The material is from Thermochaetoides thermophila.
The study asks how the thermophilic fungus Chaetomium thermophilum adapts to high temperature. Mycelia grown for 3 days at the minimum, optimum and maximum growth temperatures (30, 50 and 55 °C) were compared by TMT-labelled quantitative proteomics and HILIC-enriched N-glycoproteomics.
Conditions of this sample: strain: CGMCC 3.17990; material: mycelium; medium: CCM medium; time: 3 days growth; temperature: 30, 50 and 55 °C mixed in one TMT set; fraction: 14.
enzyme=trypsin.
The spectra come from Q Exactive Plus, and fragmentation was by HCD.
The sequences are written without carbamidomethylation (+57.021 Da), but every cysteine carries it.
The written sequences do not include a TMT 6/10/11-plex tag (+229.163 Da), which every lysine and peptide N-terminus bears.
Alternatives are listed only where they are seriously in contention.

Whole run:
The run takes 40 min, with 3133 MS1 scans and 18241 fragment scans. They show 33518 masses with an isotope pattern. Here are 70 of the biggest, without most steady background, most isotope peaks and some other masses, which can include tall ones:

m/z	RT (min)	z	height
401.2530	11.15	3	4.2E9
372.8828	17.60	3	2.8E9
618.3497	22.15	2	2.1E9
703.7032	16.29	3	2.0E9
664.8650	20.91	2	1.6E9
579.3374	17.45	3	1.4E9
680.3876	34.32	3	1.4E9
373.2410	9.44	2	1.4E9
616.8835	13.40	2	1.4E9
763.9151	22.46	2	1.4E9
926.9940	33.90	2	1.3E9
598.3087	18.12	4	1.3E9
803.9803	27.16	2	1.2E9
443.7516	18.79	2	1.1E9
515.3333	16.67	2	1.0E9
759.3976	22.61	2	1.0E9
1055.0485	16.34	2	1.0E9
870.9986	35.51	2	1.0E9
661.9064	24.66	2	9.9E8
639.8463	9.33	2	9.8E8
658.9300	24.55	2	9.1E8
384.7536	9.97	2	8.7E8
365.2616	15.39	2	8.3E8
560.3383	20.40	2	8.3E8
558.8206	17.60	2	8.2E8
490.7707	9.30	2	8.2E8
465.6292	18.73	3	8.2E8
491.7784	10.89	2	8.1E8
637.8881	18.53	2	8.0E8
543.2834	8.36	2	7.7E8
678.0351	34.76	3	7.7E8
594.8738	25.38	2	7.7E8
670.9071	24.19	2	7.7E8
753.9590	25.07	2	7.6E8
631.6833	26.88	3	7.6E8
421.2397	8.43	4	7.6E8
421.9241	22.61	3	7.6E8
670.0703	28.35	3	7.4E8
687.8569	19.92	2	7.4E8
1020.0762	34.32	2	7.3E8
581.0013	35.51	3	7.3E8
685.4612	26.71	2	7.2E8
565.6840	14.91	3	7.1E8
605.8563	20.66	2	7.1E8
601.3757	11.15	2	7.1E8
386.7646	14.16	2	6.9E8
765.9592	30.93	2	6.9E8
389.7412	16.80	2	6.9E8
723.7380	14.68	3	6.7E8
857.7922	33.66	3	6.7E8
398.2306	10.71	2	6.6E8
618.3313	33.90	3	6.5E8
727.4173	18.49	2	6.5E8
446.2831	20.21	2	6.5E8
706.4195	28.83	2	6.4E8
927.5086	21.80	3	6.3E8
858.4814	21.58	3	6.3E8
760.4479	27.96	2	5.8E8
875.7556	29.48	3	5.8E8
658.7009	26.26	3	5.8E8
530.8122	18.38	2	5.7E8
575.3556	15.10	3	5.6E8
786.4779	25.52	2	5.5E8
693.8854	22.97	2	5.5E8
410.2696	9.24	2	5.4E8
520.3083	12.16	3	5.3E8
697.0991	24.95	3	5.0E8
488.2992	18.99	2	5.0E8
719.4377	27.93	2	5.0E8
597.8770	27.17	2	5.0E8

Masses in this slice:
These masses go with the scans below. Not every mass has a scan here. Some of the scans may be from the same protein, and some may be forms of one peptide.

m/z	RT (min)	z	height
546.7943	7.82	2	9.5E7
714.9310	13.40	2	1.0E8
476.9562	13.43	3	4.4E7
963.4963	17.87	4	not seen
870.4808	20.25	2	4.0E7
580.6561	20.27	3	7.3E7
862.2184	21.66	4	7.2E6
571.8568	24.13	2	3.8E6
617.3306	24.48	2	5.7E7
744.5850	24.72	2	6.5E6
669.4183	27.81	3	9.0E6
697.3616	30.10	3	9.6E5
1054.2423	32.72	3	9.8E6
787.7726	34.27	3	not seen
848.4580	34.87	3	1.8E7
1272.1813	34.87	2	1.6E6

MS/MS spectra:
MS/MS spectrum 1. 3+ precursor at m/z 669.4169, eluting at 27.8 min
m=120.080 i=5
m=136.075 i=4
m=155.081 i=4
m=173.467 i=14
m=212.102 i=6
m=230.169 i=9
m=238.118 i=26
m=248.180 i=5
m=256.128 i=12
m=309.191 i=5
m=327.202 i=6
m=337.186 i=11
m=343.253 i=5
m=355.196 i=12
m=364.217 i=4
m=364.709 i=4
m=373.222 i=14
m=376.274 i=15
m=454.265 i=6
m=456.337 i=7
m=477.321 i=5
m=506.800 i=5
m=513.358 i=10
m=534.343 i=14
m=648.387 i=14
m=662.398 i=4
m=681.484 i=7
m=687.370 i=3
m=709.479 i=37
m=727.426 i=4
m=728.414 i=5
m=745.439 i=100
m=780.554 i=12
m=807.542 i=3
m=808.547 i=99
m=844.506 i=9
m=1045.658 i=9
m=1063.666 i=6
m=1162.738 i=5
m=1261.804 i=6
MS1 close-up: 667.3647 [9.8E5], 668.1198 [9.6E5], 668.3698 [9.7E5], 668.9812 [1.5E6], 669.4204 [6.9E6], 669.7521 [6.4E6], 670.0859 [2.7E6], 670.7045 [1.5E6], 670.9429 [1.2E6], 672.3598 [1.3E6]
Fragment annotation:
* 376.274 = y1 +K
* 477.321 = y2 +T
* 534.343 = y3 +G
* 648.387 = y4 +N
* 745.439 = y5 +P
* 373.222 = y5++
* 844.506 = y6 +V
* 343.253 = b1 +L
* 456.337 = b2 +L
* 513.358 = b3 +G
* 709.479 = b5 +PV
* 808.547 = b6 +V
* 1063.666 = b9 +PGT
* 1162.738 = b10 +V
* 1261.804 = b11 +V
* 727.426 = y5-H2O
* 728.414 = y5-NH3
* 364.217 = y5-H2O++
* 364.709 = y5-NH3++
* 1045.658 = b9-H2O
* 681.484 = a5
* 780.554 = a6
* 155.081 = int GP
* 212.102 = int PN
* 238.118 = int PGT-H2O
* 256.128 = int PGT
* 355.196 = int VPGT
* 454.265 = int PGTVV
* 230.169 = whole tag
Hits:
1. LLGPVVPGTVVPNGTK - confident

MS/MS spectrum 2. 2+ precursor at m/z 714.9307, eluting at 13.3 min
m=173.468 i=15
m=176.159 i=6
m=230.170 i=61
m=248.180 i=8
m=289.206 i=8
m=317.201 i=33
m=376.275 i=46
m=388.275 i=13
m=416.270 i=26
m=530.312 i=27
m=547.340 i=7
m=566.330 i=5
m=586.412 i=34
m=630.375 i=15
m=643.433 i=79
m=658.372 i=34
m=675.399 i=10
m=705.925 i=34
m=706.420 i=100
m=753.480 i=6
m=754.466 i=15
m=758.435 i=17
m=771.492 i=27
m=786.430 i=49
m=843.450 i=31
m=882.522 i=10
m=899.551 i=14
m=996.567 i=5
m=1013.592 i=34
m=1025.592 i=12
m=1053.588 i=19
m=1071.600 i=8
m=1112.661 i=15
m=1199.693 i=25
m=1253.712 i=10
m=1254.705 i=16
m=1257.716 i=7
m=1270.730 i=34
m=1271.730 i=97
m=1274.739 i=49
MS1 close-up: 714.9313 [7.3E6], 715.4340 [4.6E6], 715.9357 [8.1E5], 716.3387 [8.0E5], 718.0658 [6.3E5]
Fragment annotation:
* 376.275 = y1 +K
* 586.412 = y3 +PL
* 643.433 = y4 +G
* 771.492 = y5 +Q
* 899.551 = y6 +Q
* 1013.592 = y7 +N
* 1112.661 = y8 +V
* 317.201 = b1 +S
* 416.270 = b2 +V
* 530.312 = b3 +N
* 658.372 = b4 +Q
* 786.430 = b5 +Q
* 843.450 = b6 +G
* 1053.588 = b8 +PL
* 754.466 = y5-NH3
* 882.522 = y6-NH3
* 996.567 = y7-NH3
* 289.206 = a1
* 388.275 = a2
* 630.375 = a4
* 758.435 = a5
* 1025.592 = a8
* 705.925 = prec-H2O++
* 706.420 = prec-NH3++
* 230.170 = whole tag
Hits:
1. SVNQQGPLK - confident

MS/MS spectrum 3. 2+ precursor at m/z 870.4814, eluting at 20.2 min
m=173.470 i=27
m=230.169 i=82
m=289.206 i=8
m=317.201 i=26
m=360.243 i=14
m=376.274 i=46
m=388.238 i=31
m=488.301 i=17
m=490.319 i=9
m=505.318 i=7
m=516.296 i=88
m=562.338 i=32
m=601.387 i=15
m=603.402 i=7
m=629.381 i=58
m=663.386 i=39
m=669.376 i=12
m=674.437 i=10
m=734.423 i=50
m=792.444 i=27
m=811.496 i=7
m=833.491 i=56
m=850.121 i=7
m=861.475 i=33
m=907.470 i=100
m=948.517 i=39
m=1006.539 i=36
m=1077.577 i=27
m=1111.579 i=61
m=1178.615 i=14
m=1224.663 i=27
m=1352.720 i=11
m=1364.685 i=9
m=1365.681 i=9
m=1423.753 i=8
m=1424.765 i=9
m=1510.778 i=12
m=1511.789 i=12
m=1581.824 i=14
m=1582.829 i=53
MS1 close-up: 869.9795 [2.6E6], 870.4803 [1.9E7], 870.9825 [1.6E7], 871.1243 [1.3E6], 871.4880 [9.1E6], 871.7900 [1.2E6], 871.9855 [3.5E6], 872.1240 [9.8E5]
Fragment annotation:
* 376.274 = y1 +K
* 505.318 = y2 +E
* 562.338 = y3 +G
* 663.386 = y4 +T
* 734.423 = y5 +A
* 833.491 = y6 +V
* 948.517 = y7 +D
* 1111.579 = y8 +Y
* 1224.663 = y9 +I
* 1352.720 = y10 +Q
* 1423.753 = y11 +A
* 317.201 = b1 +S
* 388.238 = b2 +A
* 516.296 = b3 +Q
* 629.381 = b4 +I
* 792.444 = b5 +Y
* 907.470 = b6 +D
* 1006.539 = b7 +V
* 1077.577 = b8 +A
* 1178.615 = b9 +T
* 1364.685 = b11 +GE
* 289.206 = a1
* 360.243 = a2
* 488.301 = a3
* 601.387 = a4
* 861.475 = prec-H2O++
* 230.169 = whole tag
* 1365.681 = b11 M+1
* 1424.765 = y11 M+1
Hits:
1. SAQIYDVATGEK - confident

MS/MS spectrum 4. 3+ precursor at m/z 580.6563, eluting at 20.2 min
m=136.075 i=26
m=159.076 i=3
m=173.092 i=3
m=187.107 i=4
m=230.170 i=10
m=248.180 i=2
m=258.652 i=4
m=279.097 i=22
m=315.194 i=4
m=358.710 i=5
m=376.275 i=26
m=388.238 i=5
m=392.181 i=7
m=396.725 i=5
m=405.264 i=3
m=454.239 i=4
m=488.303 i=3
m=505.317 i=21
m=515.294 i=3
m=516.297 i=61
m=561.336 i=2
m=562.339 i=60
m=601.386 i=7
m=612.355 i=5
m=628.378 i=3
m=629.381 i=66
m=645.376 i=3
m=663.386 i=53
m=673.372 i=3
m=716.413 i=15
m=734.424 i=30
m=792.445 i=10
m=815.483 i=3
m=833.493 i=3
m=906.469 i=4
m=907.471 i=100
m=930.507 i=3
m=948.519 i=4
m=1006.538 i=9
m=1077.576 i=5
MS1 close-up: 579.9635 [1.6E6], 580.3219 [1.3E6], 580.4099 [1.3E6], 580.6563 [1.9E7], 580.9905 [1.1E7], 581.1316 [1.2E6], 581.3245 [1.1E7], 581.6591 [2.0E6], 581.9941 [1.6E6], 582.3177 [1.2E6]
The same neutral mass as scan 3, in a different charge state and at about the same time. The peaks in common include scan 3's b8, y1, y2, y3, y4, y5, y6 and y7.
Fragment annotation:
* 376.275 = y1 +K
* 505.317 = y2 +E
* 562.339 = y3 +G
* 663.386 = y4 +T
* 734.424 = y5 +A
* 833.493 = y6 +V
* 948.519 = y7 +D
* 388.238 = b2 +SA
* 516.297 = b3 +Q
* 629.381 = b4 +I
* 792.445 = b5 +Y
* 907.471 = b6 +D
* 1006.538 = b7 +V
* 1077.576 = b8 +A
* 645.376 = y4-H2O
* 716.413 = y5-H2O
* 358.710 = y5-H2O++
* 815.483 = y6-H2O
* 930.507 = y7-H2O
* 612.355 = b4-NH3
* 488.303 = a3
* 601.386 = a4
* 159.076 = int TG
* 173.092 = int AT
* 279.097 = int YD
* 392.181 = int IYD
* 136.075 = imm Y
* 230.170 = whole tag
Hits:
1. SAQIYDVATGEK - confident

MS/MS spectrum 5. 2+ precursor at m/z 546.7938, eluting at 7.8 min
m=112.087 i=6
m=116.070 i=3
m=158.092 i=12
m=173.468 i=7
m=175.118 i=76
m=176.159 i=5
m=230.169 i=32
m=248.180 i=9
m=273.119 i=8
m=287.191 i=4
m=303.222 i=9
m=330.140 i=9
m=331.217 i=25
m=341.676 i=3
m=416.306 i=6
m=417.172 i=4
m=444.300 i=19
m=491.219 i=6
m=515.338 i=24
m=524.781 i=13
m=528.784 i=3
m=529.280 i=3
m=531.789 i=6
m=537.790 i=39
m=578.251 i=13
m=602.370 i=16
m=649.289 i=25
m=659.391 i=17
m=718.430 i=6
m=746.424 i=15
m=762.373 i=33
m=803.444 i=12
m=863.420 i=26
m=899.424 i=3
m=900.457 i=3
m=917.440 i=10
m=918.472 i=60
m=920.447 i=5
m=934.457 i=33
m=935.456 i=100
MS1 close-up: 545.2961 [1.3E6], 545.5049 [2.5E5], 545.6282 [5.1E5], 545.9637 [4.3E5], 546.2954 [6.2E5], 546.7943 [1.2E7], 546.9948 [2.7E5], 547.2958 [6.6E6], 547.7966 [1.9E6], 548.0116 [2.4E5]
Fragment annotation:
* 175.118 = y1 +R
* 491.219 = y5
* 578.251 = y6 +S
* 649.289 = y7 +A
* 762.373 = y8 +I
* 331.217 = b1 +T
* 444.300 = b2 +I
* 515.338 = b3 +A
* 602.370 = b4 +S
* 659.391 = b5 +G
* 746.424 = b6 +S
* 803.444 = b7 +G
* 918.472 = b8 +D
* 158.092 = y1-NH3
* 273.119 = y2-NH3
* 330.140 = y3-NH3
* 417.172 = y4-NH3
* 900.457 = b8-H2O
* 303.222 = a1
* 416.306 = a2
* 718.430 = a6
* 537.790 = prec-H2O++
* 112.087 = imm R-NH3
* 230.169 = whole tag
Hits:
1. TIASGSGDR - confident

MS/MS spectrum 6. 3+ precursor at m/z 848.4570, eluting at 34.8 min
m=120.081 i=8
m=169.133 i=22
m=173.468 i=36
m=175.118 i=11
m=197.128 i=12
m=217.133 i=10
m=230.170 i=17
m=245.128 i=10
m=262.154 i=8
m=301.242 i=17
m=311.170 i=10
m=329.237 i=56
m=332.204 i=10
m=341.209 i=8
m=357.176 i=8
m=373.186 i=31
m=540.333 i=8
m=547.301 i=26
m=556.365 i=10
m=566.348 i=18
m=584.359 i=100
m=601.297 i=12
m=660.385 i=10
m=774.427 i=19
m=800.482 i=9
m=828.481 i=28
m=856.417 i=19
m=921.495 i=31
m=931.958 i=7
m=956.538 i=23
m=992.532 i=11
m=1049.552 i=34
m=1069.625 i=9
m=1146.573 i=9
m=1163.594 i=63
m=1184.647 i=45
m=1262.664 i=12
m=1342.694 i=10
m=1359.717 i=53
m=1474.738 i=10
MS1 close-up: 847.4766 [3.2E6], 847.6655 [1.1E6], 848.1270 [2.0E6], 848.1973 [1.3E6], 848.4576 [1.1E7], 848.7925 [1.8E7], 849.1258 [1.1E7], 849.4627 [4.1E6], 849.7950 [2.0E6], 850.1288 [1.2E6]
Fragment annotation:
* 175.118 = y1 +R
* 547.301 = y5
* 660.385 = y6 +I
* 774.427 = y7 +N
* 921.495 = y8 +F
* 992.532 = y9 +A
* 1049.552 = y10 +G
* 1163.594 = y11 +N
* 1262.664 = y12 +V
* 1359.717 = y13 +P
* 1474.738 = y14 +D
* 329.237 = b1 +V
* 584.359 = b4 +PGT
* 828.481 = b6 +PF
* 956.538 = b7 +Q
* 1069.625 = b8 +L
* 1184.647 = b9 +D
* 1146.573 = y11-NH3
* 1342.694 = y13-NH3
* 566.348 = b4-H2O
* 301.242 = a1
* 556.365 = a4
* 800.482 = a6
* 169.133 = int PV-CO
* 197.128 = int PV
* 217.133 = int PF-CO
* 245.128 = int PF
* 311.170 = int PVN
* 357.176 = int QLD
* 373.186 = int PFQ
* 601.297 = int PFQLD
* 120.081 = imm F
* 230.170 = whole tag
Hits:
1. VPGTPFQLDPVNGAFNIGAMIR - confident

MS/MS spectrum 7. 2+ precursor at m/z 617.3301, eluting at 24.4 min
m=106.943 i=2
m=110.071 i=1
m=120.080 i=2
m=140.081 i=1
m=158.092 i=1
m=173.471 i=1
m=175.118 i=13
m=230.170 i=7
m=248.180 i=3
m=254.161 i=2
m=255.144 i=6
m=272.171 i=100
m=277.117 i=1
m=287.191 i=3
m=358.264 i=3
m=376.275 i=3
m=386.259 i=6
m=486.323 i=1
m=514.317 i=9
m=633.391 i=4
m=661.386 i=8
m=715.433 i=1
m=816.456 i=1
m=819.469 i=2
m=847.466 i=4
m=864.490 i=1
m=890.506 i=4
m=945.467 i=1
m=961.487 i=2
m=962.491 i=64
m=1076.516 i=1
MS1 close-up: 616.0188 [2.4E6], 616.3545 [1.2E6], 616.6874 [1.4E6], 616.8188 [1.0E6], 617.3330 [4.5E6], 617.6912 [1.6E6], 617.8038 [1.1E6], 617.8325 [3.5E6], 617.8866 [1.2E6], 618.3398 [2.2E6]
Fragment annotation:
* 175.118 = y1 +R
* 272.171 = y2 +P
* 287.191 = b1 +G
* 386.259 = b2 +V
* 514.317 = b3 +Q
* 661.386 = b4 +F
* 847.466 = b5 +W
* 962.491 = b6 +D
* 158.092 = y1-NH3
* 254.161 = y2-H2O
* 255.144 = y2-NH3
* 945.467 = b6-NH3
* 358.264 = a2
* 486.323 = a3
* 633.391 = a4
* 819.469 = a5
* 120.080 = imm F
* 230.170 = whole tag
Hits:
1. GVQFWDPR - confident

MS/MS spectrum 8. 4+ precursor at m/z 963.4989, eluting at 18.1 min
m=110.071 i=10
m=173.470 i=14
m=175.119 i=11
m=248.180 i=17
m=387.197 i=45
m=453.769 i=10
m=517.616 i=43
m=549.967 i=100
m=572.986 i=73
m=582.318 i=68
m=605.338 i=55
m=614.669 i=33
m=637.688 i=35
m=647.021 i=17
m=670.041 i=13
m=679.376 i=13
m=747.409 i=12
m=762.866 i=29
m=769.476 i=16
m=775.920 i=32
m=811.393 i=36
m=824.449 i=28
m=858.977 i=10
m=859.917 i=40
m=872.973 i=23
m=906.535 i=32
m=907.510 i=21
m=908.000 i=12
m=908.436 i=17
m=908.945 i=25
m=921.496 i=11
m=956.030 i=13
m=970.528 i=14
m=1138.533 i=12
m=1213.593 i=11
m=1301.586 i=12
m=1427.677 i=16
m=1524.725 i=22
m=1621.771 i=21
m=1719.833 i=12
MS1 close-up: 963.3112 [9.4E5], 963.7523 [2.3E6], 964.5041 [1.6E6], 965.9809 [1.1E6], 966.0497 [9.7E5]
Fragment annotation:
* 175.119 = y1 +R
* 387.197 = y3 +PD
* 1427.677 = y13
* 1524.725 = y14 +P
* 762.866 = y14++
* 1621.771 = y15 +P
* 811.393 = y15++
* 859.917 = y16++ +P
* 908.436 = y17++ +P
* 769.476 = b5
* 906.535 = b6 +H
* 453.769 = b6++
* 747.409 = b11++
* 775.920 = b12++ +G
* 517.616 = b12+++
* 824.449 = b13++ +P
* 549.967 = b13+++
* 872.973 = b14++ +P
* 582.318 = b14+++
* 921.496 = b15++ +P
* 614.669 = b15+++
* 647.021 = b16+++ +P
* 679.376 = b17+++ +P
* 110.071 = imm H
* 908.945 = y17++ M+1
Hits:
1. ALVQQHPPQQHGPPPPPPPPPPASNNLSELDPDR - fairly confident

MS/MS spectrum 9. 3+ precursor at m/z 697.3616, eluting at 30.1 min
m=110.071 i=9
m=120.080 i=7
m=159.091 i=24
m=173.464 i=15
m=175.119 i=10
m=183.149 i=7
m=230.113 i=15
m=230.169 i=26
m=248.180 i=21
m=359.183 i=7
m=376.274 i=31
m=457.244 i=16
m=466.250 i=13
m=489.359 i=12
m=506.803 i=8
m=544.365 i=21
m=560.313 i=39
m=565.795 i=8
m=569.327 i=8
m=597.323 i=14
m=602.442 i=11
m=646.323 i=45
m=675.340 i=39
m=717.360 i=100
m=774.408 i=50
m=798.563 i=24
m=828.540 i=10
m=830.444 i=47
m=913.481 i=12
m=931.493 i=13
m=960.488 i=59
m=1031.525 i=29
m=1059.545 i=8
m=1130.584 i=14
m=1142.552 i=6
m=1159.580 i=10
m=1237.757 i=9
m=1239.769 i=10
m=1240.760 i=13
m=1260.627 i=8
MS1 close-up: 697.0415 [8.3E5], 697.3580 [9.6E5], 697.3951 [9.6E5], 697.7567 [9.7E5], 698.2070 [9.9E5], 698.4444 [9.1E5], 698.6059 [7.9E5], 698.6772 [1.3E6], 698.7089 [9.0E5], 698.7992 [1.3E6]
Fragment annotation:
* 175.119 = y1 +R
* 560.313 = y5
* 675.340 = y6 +D
* 774.408 = y7 +V
* 960.488 = y8 +W
* 1031.525 = y9 +A
* 1159.580 = y10 +Q
* 1260.627 = y11 +T
* 646.323 = b4
* 717.360 = b5 +A
* 830.444 = b6 +I
* 931.493 = b7 +T
* 1059.545 = b8 +Q
* 1130.584 = b9 +A
* 1142.552 = y10-NH3
* 913.481 = b7-H2O
* 230.113 = int TQ
* 159.091 = imm W
* 230.169 = whole tag
Hits:
1. Q[Deamidated]TADAITQAWVDGQSLR - fairly confident

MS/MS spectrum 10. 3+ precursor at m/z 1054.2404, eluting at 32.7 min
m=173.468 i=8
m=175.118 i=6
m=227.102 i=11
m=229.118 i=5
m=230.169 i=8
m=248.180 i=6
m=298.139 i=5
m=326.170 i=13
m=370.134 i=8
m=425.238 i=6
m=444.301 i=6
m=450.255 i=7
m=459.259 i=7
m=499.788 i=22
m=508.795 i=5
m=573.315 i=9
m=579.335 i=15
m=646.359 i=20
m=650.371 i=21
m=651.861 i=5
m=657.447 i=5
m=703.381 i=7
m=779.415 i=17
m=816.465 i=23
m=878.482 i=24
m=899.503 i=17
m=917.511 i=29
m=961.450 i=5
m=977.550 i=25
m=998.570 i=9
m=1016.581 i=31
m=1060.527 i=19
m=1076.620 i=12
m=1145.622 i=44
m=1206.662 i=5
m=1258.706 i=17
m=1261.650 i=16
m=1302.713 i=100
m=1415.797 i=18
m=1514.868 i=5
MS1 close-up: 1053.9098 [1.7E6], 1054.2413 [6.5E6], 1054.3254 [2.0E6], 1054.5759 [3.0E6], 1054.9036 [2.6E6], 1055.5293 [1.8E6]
Fragment annotation:
* 175.118 = y1 +R
* 579.335 = y5
* 650.371 = y6 +A
* 779.415 = y7 +E
* 878.482 = y8 +V
* 977.550 = y9 +V
* 1076.620 = y10 +V
* 1302.713 = y12 +PE
* 651.861 = y12++
* 1415.797 = y13 +L
* 1514.868 = y14 +V
* 444.301 = b2 +TI
* 646.359 = b4 +SN[Deamidated]
* 703.381 = b5 +G
* 816.465 = b6 +L
* 917.511 = b7 +T
* 1016.581 = b8 +V
* 1145.622 = b9 +E
* 1258.706 = b10 +L
* 899.503 = b7-H2O
* 998.570 = b8-H2O
* 227.102 = int PE
* 229.118 = int VE
* 298.139 = int EAP
* 326.170 = int PEV
* 425.238 = int PEVV
* 230.169 = whole tag
Hits:
1. TISN[Deamidated]GLTVELNDGTVLPEVVVEAPLGHR with an M+1 precursor - fairly confident

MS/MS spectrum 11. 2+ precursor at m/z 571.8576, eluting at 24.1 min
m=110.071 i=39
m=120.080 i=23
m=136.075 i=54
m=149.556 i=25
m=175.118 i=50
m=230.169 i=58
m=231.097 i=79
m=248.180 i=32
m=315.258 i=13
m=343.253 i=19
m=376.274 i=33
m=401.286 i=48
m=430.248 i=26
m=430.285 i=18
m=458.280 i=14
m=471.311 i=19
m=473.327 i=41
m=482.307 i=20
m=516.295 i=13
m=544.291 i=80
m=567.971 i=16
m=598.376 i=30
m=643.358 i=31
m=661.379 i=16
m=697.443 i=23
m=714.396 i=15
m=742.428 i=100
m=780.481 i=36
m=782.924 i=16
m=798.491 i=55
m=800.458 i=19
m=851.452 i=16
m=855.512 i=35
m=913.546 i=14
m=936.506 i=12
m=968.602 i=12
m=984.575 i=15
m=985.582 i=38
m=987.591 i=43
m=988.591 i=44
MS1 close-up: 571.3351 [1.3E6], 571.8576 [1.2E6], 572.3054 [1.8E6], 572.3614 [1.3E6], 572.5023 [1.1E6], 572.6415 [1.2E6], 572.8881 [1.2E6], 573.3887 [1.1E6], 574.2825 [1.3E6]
Fragment annotation:
* 175.118 = y1 +R
* 401.286 = y3 +II
* 800.458 = y7
* 343.253 = b1 +L
* 471.311 = b2 +Q
* 742.428 = b5 +VGD
* 855.512 = b6 +I
* 968.602 = b7 +I
* 315.258 = a1
* 230.169 = whole tag
Hits:
1. LQVGDIIR - tentative

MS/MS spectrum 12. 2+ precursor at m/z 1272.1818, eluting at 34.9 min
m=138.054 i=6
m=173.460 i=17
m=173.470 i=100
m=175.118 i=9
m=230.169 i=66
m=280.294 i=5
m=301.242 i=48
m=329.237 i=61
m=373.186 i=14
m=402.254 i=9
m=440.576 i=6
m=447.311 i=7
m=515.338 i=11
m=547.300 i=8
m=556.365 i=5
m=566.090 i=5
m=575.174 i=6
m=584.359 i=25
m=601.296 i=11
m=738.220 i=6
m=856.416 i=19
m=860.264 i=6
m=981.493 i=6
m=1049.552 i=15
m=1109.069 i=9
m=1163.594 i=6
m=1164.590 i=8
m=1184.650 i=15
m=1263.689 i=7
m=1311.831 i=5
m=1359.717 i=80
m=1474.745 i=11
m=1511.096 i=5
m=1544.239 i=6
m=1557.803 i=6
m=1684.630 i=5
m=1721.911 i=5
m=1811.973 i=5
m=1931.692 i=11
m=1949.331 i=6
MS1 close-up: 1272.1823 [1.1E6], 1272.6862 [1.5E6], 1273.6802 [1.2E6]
Same neutral mass as scan 6, at another charge and at about the same time. The peaks in common include scan 6's b4, b9, y1, y5, y10, y11, y13 and y14.
Fragment annotation:
* 175.118 = y1 +R
* 547.300 = y5
* 1049.552 = y10
* 1163.594 = y11 +N
* 1359.717 = y13 +PV
* 1474.745 = y14 +D
* 329.237 = b1 +V
* 584.359 = b4 +PGT
* 1184.650 = b9
* 301.242 = a1
* 556.365 = a4
* 373.186 = int PFQ
* 601.296 = int PFQLD
* 230.169 = whole tag
* 1164.590 = y11 M+1
Hits:
1. VPGTPFQLDPVNGAFNIGAMIR - fairly confident

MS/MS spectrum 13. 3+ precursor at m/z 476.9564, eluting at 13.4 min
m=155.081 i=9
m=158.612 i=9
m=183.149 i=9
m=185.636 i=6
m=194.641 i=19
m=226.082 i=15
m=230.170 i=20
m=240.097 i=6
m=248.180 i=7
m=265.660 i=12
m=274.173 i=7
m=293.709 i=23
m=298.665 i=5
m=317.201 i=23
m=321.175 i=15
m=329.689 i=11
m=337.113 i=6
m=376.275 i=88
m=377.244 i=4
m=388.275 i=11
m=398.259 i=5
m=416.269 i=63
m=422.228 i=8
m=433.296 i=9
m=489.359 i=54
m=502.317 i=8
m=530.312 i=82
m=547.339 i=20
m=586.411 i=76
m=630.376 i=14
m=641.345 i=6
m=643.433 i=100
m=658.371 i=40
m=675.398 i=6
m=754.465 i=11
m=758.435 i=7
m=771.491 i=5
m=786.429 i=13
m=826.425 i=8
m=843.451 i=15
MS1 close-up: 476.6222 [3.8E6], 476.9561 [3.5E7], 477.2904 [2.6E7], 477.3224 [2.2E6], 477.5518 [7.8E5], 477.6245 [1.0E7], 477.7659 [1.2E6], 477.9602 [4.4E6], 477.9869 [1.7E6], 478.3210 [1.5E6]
The same neutral mass as scan 2, in a different charge state and at about the same time. Recurring here: that scan's b3, b4, b5, b6, y1, y3, y4 and y5.
Fragment annotation:
* 376.275 = y1 +K
* 489.359 = y2 +L
* 586.411 = y3 +P
* 293.709 = y3++
* 643.433 = y4 +G
* 771.491 = y5 +Q
* 317.201 = b1 +S
* 416.269 = b2 +V
* 530.312 = b3 +N
* 658.371 = b4 +Q
* 786.429 = b5 +Q
* 843.451 = b6 +G
* 754.465 = y5-NH3
* 398.259 = b2-H2O
* 641.345 = b4-NH3
* 826.425 = b6-NH3
* 388.275 = a2
* 502.317 = a3
* 630.376 = a4
* 758.435 = a5
* 155.081 = int GP
* 230.170 = whole tag
Hits:
1. SVNQQGPLK - confident

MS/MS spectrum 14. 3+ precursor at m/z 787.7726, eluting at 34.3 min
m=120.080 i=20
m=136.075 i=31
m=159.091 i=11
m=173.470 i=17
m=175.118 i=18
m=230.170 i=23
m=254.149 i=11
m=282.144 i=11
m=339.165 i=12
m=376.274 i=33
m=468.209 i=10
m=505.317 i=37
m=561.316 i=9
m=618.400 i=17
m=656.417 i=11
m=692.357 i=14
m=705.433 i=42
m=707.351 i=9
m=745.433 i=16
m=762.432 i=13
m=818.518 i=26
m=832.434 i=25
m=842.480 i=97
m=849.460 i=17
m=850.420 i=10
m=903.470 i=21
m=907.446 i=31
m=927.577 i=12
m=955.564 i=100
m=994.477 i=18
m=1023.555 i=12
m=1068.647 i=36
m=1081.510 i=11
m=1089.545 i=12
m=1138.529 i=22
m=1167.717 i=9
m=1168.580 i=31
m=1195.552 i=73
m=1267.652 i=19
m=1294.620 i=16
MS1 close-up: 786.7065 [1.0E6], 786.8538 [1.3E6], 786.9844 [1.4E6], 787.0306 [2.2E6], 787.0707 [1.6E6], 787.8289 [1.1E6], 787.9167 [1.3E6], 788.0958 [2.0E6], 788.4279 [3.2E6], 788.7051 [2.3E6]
Fragment annotation:
* 376.274 = y1 +K
* 505.317 = y2 +E
* 618.400 = y3 +L
* 705.433 = y4 +S
* 818.518 = y5 +L
* 762.432 = b5
* 849.460 = b6 +S
* 1168.580 = b9 +FDG
* 1267.652 = b10 +V
* 832.434 = b6-NH3
* 120.080 = imm F
* 136.075 = imm Y
* 230.170 = whole tag
Hits:
1. VVGYNSFDGVYLLSLEK - confident

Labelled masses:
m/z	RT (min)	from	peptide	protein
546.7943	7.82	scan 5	TIASGSGDR	Putative transcriptional repressor protein (G0SHJ3)
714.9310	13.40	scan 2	SVNQQGPLK	Putative transcriptional repressor protein (G0SHJ3)
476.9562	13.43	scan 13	SVNQQGPLK	Putative transcriptional repressor protein (G0SHJ3)
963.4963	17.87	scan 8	ALVQQHPPQQHGPPPPPPPPPPASNNLSELDPDR	Putative transcriptional repressor protein (G0SHJ3)
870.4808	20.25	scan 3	SAQIYDVATGEK	Putative transcriptional repressor protein (G0SHJ3)
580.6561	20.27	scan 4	SAQIYDVATGEK	Putative transcriptional repressor protein (G0SHJ3)
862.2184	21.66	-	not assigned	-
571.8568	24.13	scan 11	LQVGDIIR (uncertain)	rRNA biogenesis protein RRP5 (G0S6T5), if the peptide is right
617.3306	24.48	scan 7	GVQFWDPR	Putative transcriptional repressor protein (G0SHJ3)
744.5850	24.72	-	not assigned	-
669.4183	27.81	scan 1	LLGPVVPGTVVPNGTK	2-methylcitrate dehydratase-like protein (G0S1D1)
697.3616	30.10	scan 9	Q[Deamidated]TADAITQAWVDGQSLR	2-methylcitrate dehydratase-like protein (G0S1D1)
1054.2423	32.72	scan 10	TISN[Deamidated]GLTVELNDGTVLPEVVVEAPLGHR with an M+1 precursor	2-methylcitrate dehydratase-like protein (G0S1D1)
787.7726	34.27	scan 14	VVGYNSFDGVYLLSLEK	rRNA biogenesis protein RRP5 (G0S6T5)
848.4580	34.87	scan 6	VPGTPFQLDPVNGAFNIGAMIR	2-methylcitrate dehydratase-like protein (G0S1D1)
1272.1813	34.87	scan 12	VPGTPFQLDPVNGAFNIGAMIR	2-methylcitrate dehydratase-like protein (G0S1D1)

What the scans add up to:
- Scans 1, 6, 9, 10 and 12: 4 peptides of 2-methylcitrate dehydratase-like protein (CTHT_0013170, G0S1D1, Chaetomium thermophilum). These scans cover residues 129-166, 266-282 and 478-505 of its 566 residues.
- Scans 2, 3, 4, 5, 7, 8 and 13: 5 peptides of Putative transcriptional repressor protein (CTHT_0070220, G0SHJ3, Chaetomium thermophilum). These scans cover residues 245-278, 335-346, 416-424, 522-530 and 565-572 of its 624 residues.